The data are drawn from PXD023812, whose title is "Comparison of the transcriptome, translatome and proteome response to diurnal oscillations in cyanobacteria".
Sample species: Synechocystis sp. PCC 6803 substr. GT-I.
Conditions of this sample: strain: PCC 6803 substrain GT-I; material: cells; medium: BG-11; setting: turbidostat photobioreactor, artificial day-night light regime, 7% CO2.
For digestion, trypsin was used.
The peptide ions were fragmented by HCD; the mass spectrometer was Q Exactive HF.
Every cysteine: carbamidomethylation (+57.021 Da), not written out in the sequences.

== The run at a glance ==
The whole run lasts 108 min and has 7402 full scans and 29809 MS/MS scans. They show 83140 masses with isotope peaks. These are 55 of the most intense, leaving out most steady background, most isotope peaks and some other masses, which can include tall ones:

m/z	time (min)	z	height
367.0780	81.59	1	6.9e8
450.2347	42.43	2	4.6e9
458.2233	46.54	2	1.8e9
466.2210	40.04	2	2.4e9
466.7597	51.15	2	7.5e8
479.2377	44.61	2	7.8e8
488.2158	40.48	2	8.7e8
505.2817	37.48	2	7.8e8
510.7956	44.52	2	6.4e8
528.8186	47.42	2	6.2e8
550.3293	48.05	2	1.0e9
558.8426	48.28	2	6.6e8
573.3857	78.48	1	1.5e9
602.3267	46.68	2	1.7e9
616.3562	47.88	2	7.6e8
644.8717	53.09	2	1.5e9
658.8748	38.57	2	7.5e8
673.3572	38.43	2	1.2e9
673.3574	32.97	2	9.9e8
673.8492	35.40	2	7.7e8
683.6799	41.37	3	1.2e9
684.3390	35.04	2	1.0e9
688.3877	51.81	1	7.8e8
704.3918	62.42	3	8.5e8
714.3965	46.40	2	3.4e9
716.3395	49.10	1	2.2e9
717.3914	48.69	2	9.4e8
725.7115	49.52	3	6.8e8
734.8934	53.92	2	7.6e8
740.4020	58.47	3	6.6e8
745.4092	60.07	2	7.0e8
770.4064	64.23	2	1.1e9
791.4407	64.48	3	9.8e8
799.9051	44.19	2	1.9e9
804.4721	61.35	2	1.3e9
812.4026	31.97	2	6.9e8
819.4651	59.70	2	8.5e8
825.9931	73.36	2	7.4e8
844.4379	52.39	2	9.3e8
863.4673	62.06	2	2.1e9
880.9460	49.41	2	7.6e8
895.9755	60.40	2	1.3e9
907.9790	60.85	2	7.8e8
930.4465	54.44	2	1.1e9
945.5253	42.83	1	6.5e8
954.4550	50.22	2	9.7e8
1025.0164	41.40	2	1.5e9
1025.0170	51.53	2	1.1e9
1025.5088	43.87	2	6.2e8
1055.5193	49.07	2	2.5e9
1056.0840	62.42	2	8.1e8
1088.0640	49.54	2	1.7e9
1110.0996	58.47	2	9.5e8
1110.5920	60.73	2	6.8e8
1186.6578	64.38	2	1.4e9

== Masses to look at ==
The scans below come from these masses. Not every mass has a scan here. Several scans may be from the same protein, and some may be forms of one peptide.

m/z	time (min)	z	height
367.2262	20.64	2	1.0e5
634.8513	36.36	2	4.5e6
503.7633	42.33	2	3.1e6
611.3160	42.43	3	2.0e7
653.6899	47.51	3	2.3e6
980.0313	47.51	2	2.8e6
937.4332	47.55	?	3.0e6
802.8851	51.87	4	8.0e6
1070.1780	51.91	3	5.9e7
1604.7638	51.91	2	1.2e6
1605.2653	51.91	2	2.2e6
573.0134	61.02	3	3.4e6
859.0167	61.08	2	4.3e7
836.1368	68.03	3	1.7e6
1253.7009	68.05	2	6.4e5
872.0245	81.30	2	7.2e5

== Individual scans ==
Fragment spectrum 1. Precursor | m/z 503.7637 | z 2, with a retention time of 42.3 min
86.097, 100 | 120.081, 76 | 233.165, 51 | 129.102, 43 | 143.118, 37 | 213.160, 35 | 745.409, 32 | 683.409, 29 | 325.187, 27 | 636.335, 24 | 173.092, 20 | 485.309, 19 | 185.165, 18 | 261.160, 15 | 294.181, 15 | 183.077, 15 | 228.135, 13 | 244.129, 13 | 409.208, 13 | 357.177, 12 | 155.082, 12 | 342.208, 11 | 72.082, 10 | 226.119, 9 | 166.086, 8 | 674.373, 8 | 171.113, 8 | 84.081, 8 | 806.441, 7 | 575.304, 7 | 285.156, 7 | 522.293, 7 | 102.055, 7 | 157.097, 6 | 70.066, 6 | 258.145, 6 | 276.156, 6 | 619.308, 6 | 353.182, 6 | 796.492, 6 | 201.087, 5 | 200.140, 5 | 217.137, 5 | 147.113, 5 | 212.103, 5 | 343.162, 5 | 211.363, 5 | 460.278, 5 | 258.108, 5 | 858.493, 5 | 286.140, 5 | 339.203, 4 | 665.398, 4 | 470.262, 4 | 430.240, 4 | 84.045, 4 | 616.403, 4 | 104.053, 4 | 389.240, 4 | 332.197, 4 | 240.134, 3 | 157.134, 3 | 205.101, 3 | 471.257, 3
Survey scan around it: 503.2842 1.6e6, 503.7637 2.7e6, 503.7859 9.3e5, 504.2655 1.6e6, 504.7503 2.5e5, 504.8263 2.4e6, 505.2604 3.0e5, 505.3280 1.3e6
Match: EAGINLN[+0.9840]KF (0.99)
Interpreted peaks: 84.045 [Imm-E-H2O], 84.081 [Imm-K-NH3], 86.097 [Imm-L/I], 102.055 [a1], 120.081 [Imm-F], 166.086 [y1], 173.092 [a2], 183.077 [b2-H2O], 201.087 [b2], 258.108 [b3], 285.156 [int. GIN], 294.181 [y2], 343.162 [int. NLN[+0.9840]], 353.182 [b4-H2O], 409.208 [y3], 471.257 [int. NLN[+0.9840]K], 522.293 [y4], 619.308 [y5-NH3], 636.335 [y5], 806.441 [y7]

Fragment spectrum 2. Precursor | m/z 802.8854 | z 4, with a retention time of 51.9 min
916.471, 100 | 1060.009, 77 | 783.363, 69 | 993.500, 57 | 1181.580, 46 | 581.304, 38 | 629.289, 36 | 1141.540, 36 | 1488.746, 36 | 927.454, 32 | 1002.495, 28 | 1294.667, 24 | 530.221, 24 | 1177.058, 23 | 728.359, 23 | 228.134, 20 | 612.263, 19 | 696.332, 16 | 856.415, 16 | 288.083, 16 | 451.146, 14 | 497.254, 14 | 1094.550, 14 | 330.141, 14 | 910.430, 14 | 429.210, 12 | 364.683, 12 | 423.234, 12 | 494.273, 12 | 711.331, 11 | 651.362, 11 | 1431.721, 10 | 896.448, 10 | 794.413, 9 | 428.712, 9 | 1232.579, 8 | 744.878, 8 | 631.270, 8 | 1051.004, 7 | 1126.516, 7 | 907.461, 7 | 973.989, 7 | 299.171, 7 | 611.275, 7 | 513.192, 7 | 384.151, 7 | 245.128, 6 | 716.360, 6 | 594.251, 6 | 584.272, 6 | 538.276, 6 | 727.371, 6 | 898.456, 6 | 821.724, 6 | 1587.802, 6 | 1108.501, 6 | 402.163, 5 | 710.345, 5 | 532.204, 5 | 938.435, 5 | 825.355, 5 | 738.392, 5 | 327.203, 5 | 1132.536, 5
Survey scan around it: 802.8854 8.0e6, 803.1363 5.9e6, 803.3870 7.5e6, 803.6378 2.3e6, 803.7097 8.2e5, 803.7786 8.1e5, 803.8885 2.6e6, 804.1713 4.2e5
Match: AESNQVVQAYN[+0.9840]GDPFVGHLSTPISDSAFTR (0.99)
Interpreted peaks: 228.134 [int. QV], 245.128 [int. PF], 288.083 [int. N[+0.9840]GD], 299.171 [int. VQA], 327.203 [int. QVV], 330.141 [int. SNQ], 384.151 [b4-H2O], 402.163 [b4], 423.234 [y3], 429.210 [int. SNQV], 451.146 [int. YN[+0.9840]GD], 494.273 [y4], 497.254 [y9++], 513.192 [b5-NH3], 530.221 [b5], 538.276 [int. PFVGH], 581.304 [y5], 611.275 [b6-H2O], 612.263 [b6-NH3], 629.289 [b6], 651.362 [int. PFVGHL], 696.332 [y6], 710.345 [b7-H2O], 711.331 [b7-NH3], 716.360 [y13++], 728.359 [b7], 744.878 [y14++], 783.363 [y7], 794.413 [y15++], 856.415 [b8], 896.448 [y8], 907.461 [y17-H2O++], 910.430 [b9-NH3], 916.471 [y17++], 927.454 [b9], 973.989 [y18++], 993.500 [y9], 1002.495 [y19++], 1051.004 [y20-H2O++], 1060.009 [y20++], 1094.550 [y10], 1132.536 [y21-H2O++], 1141.540 [y21++], 1177.058 [y22++], 1181.580 [y11], 1232.579 [y23-NH3++], 1294.667 [y12], 1431.721 [y13], 1488.746 [y14], 1587.802 [y15]

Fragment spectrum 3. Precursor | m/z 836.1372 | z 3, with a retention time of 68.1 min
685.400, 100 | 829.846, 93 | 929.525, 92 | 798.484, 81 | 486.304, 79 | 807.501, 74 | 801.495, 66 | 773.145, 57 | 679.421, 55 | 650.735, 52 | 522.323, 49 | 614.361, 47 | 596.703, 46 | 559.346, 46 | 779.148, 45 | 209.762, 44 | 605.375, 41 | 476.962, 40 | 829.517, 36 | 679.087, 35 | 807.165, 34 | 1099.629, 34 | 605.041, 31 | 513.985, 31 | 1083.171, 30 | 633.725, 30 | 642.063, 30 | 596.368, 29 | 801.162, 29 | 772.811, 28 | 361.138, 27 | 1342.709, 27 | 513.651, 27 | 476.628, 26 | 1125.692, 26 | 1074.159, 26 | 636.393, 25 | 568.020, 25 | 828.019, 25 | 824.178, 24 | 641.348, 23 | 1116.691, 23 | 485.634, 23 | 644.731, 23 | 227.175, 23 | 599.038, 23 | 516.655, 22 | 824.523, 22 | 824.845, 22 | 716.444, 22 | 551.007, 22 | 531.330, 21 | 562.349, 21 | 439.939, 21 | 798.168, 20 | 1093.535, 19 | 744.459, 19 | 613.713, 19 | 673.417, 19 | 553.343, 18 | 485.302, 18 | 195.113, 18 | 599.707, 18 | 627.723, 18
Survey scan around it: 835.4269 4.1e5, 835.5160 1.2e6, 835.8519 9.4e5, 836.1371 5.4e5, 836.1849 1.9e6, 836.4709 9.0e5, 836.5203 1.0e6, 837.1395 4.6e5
Match: LLVEGEPLTVLGGEGLMIAQPITR (0.90)
Interpreted peaks: 227.175 [b2], 486.304 [y4], 614.361 [y5], 641.348 [b6], 685.400 [y6], 798.484 [y7], 929.525 [y8], 1099.629 [y10], 1342.709 [y13]

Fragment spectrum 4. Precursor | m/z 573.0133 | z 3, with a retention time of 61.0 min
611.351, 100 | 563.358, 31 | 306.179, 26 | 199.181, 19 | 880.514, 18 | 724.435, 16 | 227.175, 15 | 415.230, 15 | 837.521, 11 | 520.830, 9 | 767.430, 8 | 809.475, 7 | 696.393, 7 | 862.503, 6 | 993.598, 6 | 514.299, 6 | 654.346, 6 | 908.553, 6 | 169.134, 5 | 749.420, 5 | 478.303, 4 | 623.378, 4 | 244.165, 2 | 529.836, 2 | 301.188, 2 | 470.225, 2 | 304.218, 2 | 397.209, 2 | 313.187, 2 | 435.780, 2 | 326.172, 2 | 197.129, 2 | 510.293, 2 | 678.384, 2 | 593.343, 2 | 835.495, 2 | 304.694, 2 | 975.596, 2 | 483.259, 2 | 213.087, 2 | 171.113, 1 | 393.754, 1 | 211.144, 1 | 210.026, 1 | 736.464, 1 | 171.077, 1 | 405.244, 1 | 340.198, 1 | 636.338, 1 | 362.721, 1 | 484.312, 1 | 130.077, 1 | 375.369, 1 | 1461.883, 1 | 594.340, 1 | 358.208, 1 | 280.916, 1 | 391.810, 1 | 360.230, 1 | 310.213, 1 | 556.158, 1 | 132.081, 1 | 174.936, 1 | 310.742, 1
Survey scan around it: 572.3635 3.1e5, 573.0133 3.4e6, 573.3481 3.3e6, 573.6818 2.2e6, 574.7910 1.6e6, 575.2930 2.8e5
Match: ILLGSPDLALIPVGGGPK (0.99)
Interpreted peaks: 169.134 [int. PV-CO], 171.113 [int. LG], 197.129 [int. PV], 199.181 [a2], 211.144 [int. IP], 213.087 [int. PD], 227.175 [b2], 244.165 [y2], 301.188 [y3], 306.179 [y7++], 310.213 [int. IPV], 326.172 [int. PDL], 340.198 [y4-H2O], 358.208 [y4], 362.721 [y8++], 397.209 [int. PDLA], 415.230 [y5], 484.312 [b5], 510.293 [int. PDLAL], 514.299 [y6], 563.358 [b6-H2O], 611.351 [y7], 623.378 [int. PDLALI], 678.384 [b7-H2O], 696.393 [b7], 724.435 [y8], 809.475 [b8], 837.521 [y9], 862.503 [b9-H2O], 880.514 [b9], 908.553 [y10], 975.596 [b10-H2O], 993.598 [b10]

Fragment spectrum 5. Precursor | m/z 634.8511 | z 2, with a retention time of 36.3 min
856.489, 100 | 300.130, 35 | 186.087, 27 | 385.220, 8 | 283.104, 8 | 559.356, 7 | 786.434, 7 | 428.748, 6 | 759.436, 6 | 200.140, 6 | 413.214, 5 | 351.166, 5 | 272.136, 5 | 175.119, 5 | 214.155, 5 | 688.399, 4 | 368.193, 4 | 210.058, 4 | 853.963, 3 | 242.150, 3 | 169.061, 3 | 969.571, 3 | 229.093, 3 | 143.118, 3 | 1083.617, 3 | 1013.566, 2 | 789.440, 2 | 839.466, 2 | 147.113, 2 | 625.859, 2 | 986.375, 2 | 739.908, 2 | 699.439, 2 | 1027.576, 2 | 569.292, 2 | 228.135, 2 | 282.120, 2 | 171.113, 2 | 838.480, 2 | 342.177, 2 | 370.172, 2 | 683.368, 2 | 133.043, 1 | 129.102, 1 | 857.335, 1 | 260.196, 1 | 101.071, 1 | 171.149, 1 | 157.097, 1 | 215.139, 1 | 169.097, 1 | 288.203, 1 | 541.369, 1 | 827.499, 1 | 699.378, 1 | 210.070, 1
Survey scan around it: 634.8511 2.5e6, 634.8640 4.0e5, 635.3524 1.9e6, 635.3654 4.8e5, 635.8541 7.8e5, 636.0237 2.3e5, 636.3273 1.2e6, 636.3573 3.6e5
Match: ANNLPAEGTLIR (0.99)
Interpreted peaks: 169.061 [b2-NH3], 169.097 [int. PA], 175.119 [y1], 186.087 [b2], 200.140 [int. NL-CO], 215.139 [int. TL], 228.135 [int. NL], 229.093 [int. NN], 272.136 [a3], 282.120 [b3-H2O], 283.104 [b3-NH3], 288.203 [y2], 300.130 [b3], 342.177 [int. NNL], 385.220 [a4], 413.214 [b4], 428.748 [y8++], 559.356 [y5], 569.292 [int. PAEGTL], 688.399 [y6], 759.436 [y7], 838.480 [y8-H2O], 839.466 [y8-NH3], 856.489 [y8], 969.571 [y9], 1083.617 [y10]
Probably mixed in: VGVGEQSAPAILK, 2+, precursor 634.86. Ions: 147.113 [y1], 157.097 [b2], 260.196 [y2], 541.369 [y5], 699.439 [y7], 827.499 [y8], 1013.566 [y10]

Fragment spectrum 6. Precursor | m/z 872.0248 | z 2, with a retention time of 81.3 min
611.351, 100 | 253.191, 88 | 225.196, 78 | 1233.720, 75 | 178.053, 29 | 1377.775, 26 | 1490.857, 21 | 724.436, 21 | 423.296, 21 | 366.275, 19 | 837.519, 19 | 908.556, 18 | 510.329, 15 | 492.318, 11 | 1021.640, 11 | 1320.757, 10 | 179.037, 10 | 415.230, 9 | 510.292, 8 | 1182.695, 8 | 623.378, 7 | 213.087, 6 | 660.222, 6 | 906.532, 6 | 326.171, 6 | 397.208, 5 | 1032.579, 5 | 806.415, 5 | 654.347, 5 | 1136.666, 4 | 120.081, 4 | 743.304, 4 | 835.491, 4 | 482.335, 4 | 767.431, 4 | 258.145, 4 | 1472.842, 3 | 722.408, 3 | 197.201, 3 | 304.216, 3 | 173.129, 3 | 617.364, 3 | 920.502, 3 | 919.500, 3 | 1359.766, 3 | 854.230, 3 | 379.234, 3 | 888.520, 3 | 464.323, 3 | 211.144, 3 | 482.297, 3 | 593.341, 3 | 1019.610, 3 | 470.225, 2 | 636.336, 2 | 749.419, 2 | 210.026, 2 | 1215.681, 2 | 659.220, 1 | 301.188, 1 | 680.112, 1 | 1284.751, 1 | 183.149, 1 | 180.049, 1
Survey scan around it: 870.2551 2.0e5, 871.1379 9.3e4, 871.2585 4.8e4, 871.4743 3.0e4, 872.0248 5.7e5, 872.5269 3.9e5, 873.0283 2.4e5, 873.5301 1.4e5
Compared with scan 4, the neutral mass is about 26.02 Da heavier. Shared peaks include scan 4's y3, y5, y7, y8, y9 and y10. Moved by the same mass: scan 4's b2 to 253.191, b5 to 510.329, b7 to 722.408, b8 to 835.491, b9 to 906.532.
Match: [+26.0157]-ILLGSPDLALIPVGGGPK (0.80)
Interpreted peaks: 183.149 [int. IP-CO], 211.144 [int. IP], 213.087 [int. PD], 225.196 [a2], 253.191 [b2], 258.145 [int. LGS], 301.188 [y3], 326.171 [int. PDL], 366.275 [b3], 397.208 [int. PDLA], 415.230 [y5], 423.296 [b4], 482.335 [a5], 492.318 [b5-H2O], 510.292 [int. PDLAL], 510.329 [b5], 611.351 [y7], 617.364 [y13++], 623.378 [int. PDLALI], 722.408 [b7], 724.436 [y8], 835.491 [b8], 837.519 [y9], 888.520 [b9-H2O], 906.532 [b9], 908.556 [y10], 1019.610 [b10], 1021.640 [y11], 1136.666 [y12], 1233.720 [y13], 1320.757 [y14], 1359.766 [y15-H2O], 1377.775 [y15], 1472.842 [y16-H2O], 1490.857 [y16]

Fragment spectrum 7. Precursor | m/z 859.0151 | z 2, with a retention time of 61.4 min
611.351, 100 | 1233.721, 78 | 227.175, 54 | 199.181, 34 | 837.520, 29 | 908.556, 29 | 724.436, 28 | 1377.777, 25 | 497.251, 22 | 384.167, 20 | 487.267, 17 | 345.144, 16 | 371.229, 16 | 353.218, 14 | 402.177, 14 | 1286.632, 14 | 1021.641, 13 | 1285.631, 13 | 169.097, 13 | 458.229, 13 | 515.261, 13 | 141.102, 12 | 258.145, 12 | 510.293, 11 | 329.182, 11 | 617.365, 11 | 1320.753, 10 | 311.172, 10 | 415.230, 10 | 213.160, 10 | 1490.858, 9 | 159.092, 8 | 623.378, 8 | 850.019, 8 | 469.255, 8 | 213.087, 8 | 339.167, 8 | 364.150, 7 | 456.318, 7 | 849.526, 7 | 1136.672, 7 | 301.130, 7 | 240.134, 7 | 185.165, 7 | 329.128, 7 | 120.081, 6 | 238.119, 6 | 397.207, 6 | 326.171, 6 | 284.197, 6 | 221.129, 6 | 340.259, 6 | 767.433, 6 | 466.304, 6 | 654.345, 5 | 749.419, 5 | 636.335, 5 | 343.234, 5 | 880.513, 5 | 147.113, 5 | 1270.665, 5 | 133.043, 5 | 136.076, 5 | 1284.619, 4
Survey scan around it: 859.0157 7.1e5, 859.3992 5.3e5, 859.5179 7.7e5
Same neutral mass as scan 4, in a different charge state and at about the same time. Shared peaks include that scan's b2, b9, y5, y7, y8, y9 and y10.
Match: ILLGSPDLALIPVGGGPK (0.99)
Interpreted peaks: 147.113 [y1], 199.181 [a2], 213.087 [int. PD], 227.175 [b2], 240.134 [int. LGS-H2O], 258.145 [int. LGS], 284.197 [int. LLG], 311.172 [int. PVGG], 326.171 [int. PDL], 340.259 [b3], 371.229 [int. LLGS], 397.207 [int. PDLA], 415.230 [y5], 466.304 [b5-H2O], 510.293 [int. PDLAL], 611.351 [y7], 617.365 [y13++], 623.378 [int. PDLALI], 724.436 [y8], 837.520 [y9], 850.019 [prec-H2O++], 880.513 [b9], 908.556 [y10], 1021.641 [y11], 1136.672 [y12], 1233.721 [y13], 1320.753 [y14], 1377.777 [y15], 1490.858 [y16]

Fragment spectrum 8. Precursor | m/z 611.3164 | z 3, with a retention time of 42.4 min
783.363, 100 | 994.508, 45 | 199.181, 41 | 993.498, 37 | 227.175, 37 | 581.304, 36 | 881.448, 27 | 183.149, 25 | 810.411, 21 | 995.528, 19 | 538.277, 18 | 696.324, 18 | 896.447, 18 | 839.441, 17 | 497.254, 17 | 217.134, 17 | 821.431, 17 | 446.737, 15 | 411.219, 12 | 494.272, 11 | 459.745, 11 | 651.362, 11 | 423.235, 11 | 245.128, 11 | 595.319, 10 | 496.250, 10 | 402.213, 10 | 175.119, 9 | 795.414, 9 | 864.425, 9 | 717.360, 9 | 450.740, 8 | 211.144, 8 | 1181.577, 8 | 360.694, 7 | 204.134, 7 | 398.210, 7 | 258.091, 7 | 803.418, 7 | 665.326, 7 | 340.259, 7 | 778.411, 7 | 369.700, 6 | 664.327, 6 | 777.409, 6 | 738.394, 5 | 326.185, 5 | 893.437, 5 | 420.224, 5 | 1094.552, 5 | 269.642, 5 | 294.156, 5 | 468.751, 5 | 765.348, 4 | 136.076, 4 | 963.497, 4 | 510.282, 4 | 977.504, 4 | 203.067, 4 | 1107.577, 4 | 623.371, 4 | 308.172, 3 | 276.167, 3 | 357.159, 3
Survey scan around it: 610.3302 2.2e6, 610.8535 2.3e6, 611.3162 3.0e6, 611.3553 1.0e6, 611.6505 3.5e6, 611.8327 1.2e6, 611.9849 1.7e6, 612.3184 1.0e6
Against scan 2, this peptide measures about 1376.59 Da lighter. Shared peaks include scan 2's y4, y5, y7, y8, y9, y9++, y10 and y11.
Match: PFVGHLSTPISDSAFTR (0.99)
Interpreted peaks: 175.119 [y1], 183.149 [int. PI-CO], 203.067 [int. SD], 211.144 [int. PI], 217.134 [a2], 245.128 [b2], 269.642 [b5++], 276.167 [y2], 294.156 [int. VGH], 308.172 [int. GHL], 326.185 [b6++], 360.694 [b7-H2O++], 369.700 [b7++], 411.219 [b8-H2O++], 420.224 [b8++], 423.235 [y3], 459.745 [b9-H2O++], 468.751 [b9++], 494.272 [y4], 497.254 [y9++], 510.282 [a5], 538.277 [b5], 581.304 [y5], 623.371 [a6], 651.362 [b6], 738.394 [b7], 765.348 [y7-H2O], 783.363 [y7], 821.431 [b8-H2O], 839.441 [b8], 896.447 [y8], 993.498 [y9], 994.508 [y9 isotope], 1094.552 [y10], 1181.577 [y11]

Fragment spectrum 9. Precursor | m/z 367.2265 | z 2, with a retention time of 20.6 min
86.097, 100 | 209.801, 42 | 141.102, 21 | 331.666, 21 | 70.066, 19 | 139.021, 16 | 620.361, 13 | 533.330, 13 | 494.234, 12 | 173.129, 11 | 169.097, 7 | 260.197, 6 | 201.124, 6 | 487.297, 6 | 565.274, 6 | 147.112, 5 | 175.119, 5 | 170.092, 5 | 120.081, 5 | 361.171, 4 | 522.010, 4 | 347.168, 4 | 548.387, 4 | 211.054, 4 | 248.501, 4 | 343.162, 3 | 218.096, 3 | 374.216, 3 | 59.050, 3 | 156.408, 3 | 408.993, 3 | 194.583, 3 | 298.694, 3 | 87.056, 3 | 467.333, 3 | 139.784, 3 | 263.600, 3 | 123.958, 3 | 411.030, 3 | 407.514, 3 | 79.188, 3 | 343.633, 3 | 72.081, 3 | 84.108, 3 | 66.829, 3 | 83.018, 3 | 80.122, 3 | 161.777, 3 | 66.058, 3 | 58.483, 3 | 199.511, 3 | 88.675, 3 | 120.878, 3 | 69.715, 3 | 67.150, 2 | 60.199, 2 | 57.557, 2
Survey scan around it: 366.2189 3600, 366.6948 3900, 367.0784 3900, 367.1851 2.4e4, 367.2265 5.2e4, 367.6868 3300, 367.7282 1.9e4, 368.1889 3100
Match: LSTTAIK (0.80)
Interpreted peaks: 86.097 [Imm-L/I], 147.112 [y1], 173.129 [a2], 201.124 [b2], 260.197 [y2], 361.171 [int. STTA], 533.330 [y5], 620.361 [y6]

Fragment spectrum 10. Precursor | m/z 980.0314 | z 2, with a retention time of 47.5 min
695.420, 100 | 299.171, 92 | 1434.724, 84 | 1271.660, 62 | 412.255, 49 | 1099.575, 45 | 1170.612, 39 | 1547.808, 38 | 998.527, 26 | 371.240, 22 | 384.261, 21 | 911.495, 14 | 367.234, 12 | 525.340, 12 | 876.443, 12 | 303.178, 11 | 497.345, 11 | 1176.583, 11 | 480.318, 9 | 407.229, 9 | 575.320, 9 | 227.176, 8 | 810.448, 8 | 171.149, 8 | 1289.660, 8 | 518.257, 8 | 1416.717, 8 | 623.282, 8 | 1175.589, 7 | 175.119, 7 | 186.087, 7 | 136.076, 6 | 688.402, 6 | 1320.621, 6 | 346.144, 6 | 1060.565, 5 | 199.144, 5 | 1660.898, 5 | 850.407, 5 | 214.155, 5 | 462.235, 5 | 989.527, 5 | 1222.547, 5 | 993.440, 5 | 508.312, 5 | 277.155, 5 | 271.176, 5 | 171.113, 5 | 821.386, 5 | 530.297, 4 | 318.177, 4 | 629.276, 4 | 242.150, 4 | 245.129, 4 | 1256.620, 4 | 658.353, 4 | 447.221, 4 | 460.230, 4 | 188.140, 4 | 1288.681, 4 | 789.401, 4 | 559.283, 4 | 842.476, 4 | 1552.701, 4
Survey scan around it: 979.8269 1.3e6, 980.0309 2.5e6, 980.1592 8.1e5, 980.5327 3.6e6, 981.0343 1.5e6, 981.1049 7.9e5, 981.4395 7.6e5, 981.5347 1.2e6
Match: LGQIIYTATSTDPNLPVR (0.99)
Interpreted peaks: 136.076 [Imm-Y], 171.113 [b2], 175.119 [y1], 186.087 [int. GQ], 214.155 [int. QI-CO], 227.176 [int. II], 242.150 [int. QI], 271.176 [a3], 277.155 [int. IY], 299.171 [b3], 371.240 [y3], 384.261 [a4], 412.255 [b4], 497.345 [a5], 508.312 [b5-NH3], 525.340 [b5], 688.402 [b6], 695.420 [y6], 810.448 [y7], 842.476 [b8-H2O], 911.495 [y8], 998.527 [y9], 1099.575 [y10], 1170.612 [y11], 1271.660 [y12], 1416.717 [y13-H2O], 1434.724 [y13], 1547.808 [y14], 1660.898 [y15]
Probably mixed in: VVSQADARGEYLSGSQLDALSATVAEGNK, 3+, precursor 979.49. Ions: 199.144 [b2], 318.177 [y3], 447.221 [y4], 518.257 [y5], 876.443 [y9], 989.527 [y10], 1060.565 [y11], 1175.589 [y12], 1288.681 [y13]

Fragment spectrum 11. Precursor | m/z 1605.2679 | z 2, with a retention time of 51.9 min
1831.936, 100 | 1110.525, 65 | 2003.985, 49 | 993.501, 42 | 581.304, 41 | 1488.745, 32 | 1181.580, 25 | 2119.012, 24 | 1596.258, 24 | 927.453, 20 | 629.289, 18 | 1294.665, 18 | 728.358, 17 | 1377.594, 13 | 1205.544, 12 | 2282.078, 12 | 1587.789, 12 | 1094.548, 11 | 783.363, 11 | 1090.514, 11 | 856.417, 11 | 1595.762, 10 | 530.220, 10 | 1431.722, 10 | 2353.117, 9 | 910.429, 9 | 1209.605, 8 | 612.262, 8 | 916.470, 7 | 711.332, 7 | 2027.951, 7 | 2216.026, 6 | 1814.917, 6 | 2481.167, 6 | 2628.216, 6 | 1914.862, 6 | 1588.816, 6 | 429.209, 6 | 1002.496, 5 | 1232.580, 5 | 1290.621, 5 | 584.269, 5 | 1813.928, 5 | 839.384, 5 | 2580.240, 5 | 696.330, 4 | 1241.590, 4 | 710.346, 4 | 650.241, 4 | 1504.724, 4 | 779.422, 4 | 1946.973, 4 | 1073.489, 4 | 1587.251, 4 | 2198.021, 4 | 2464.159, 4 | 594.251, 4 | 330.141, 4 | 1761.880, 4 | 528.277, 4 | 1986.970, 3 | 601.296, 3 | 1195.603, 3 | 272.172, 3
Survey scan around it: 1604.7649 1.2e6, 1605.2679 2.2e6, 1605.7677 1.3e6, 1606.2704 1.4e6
Match: AESNQVVQAYN[+0.9840]GDPFVGHLSTPISDSAFTR picked at isotope +1 (0.90)
Interpreted peaks: 330.141 [int. SNQ], 429.209 [int. SNQV], 530.220 [b5], 581.304 [y5], 601.296 [a6], 612.262 [b6-NH3], 629.289 [b6], 696.330 [y6], 710.346 [b7-H2O], 711.332 [b7-NH3], 728.358 [b7], 783.363 [y7], 839.384 [b8-NH3], 856.417 [b8], 910.429 [b9-NH3], 916.470 [y17++], 927.453 [b9], 993.501 [y9], 1002.496 [y19++], 1073.489 [b10-NH3], 1090.514 [b10], 1094.548 [y10], 1181.580 [y11], 1205.544 [b11], 1232.580 [y23-NH3++], 1290.621 [y24++], 1294.665 [y12], 1377.594 [b13], 1431.722 [y13], 1488.745 [y14], 1504.724 [y28++], 1595.762 [prec-H2O++], 1596.258 [prec-NH3++], 1813.928 [y17-H2O], 1814.917 [y17-NH3], 1831.936 [y17], 1914.862 [b18], 1946.973 [y18], 1986.970 [y19-NH3], 2003.985 [y19], 2027.951 [b19], 2119.012 [y20], 2198.021 [b21-H2O], 2216.026 [b21], 2282.078 [y21], 2353.117 [y22], 2464.159 [y23-NH3], 2481.167 [y23], 2580.240 [y24], 2628.216 [b25]

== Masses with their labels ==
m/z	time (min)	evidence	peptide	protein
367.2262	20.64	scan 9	LSTTAIK (uncertain)	rpmB, if the peptide is right
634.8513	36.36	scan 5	ANNLPAEGTLIR	Slr2005 protein (P73222)
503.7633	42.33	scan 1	EAGINLN[+0.9840]KF	rpmB
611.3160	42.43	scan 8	PFVGHLSTPISDSAFTR	psaL
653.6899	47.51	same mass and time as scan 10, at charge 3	LGQIIYTATSTDPNLPVR	Sll0749 protein (Q55631)
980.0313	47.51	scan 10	LGQIIYTATSTDPNLPVR	Sll0749 protein (Q55631)
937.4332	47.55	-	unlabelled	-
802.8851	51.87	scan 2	AESNQVVQAYN[+0.9840]GDPFVGHLSTPISDSAFTR	psaL
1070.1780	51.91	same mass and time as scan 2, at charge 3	AESNQVVQAYN[+0.9840]GDPFVGHLSTPISDSAFTR	psaL
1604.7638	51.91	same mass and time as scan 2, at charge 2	AESNQVVQAYN[+0.9840]GDPFVGHLSTPISDSAFTR	psaL
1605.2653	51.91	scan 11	AESNQVVQAYN[+0.9840]GDPFVGHLSTPISDSAFTR picked at isotope +1	psaL
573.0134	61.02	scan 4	ILLGSPDLALIPVGGGPK	Slr2005 protein (P73222)
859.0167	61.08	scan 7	ILLGSPDLALIPVGGGPK	Slr2005 protein (P73222)
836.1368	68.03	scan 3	LLVEGEPLTVLGGEGLMIAQPITR	Sll0749 protein (Q55631)
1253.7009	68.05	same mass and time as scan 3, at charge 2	LLVEGEPLTVLGGEGLMIAQPITR	Sll0749 protein (Q55631)
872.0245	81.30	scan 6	[+26.0157]-ILLGSPDLALIPVGGGPK (uncertain)	Slr2005 protein (P73222), if the peptide is right

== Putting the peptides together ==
- Scans 2, 8 and 11: 2 peptides of Photosystem I reaction center subunit XI (psaL, P37277). These scans cover residues 2-31 of its 157 residues.
- Scans 3 and 10: 2 peptides of Sll0749 protein (sll0749, Q55631). These scans cover residues 146-187 of its 199 residues.
- Scans 4, 5 and 7: 2 peptides of Slr2005 protein (slr2005, P73222). These scans cover residues 161-178 and 241-252 of its 261 residues. Scan 6 may belong here too.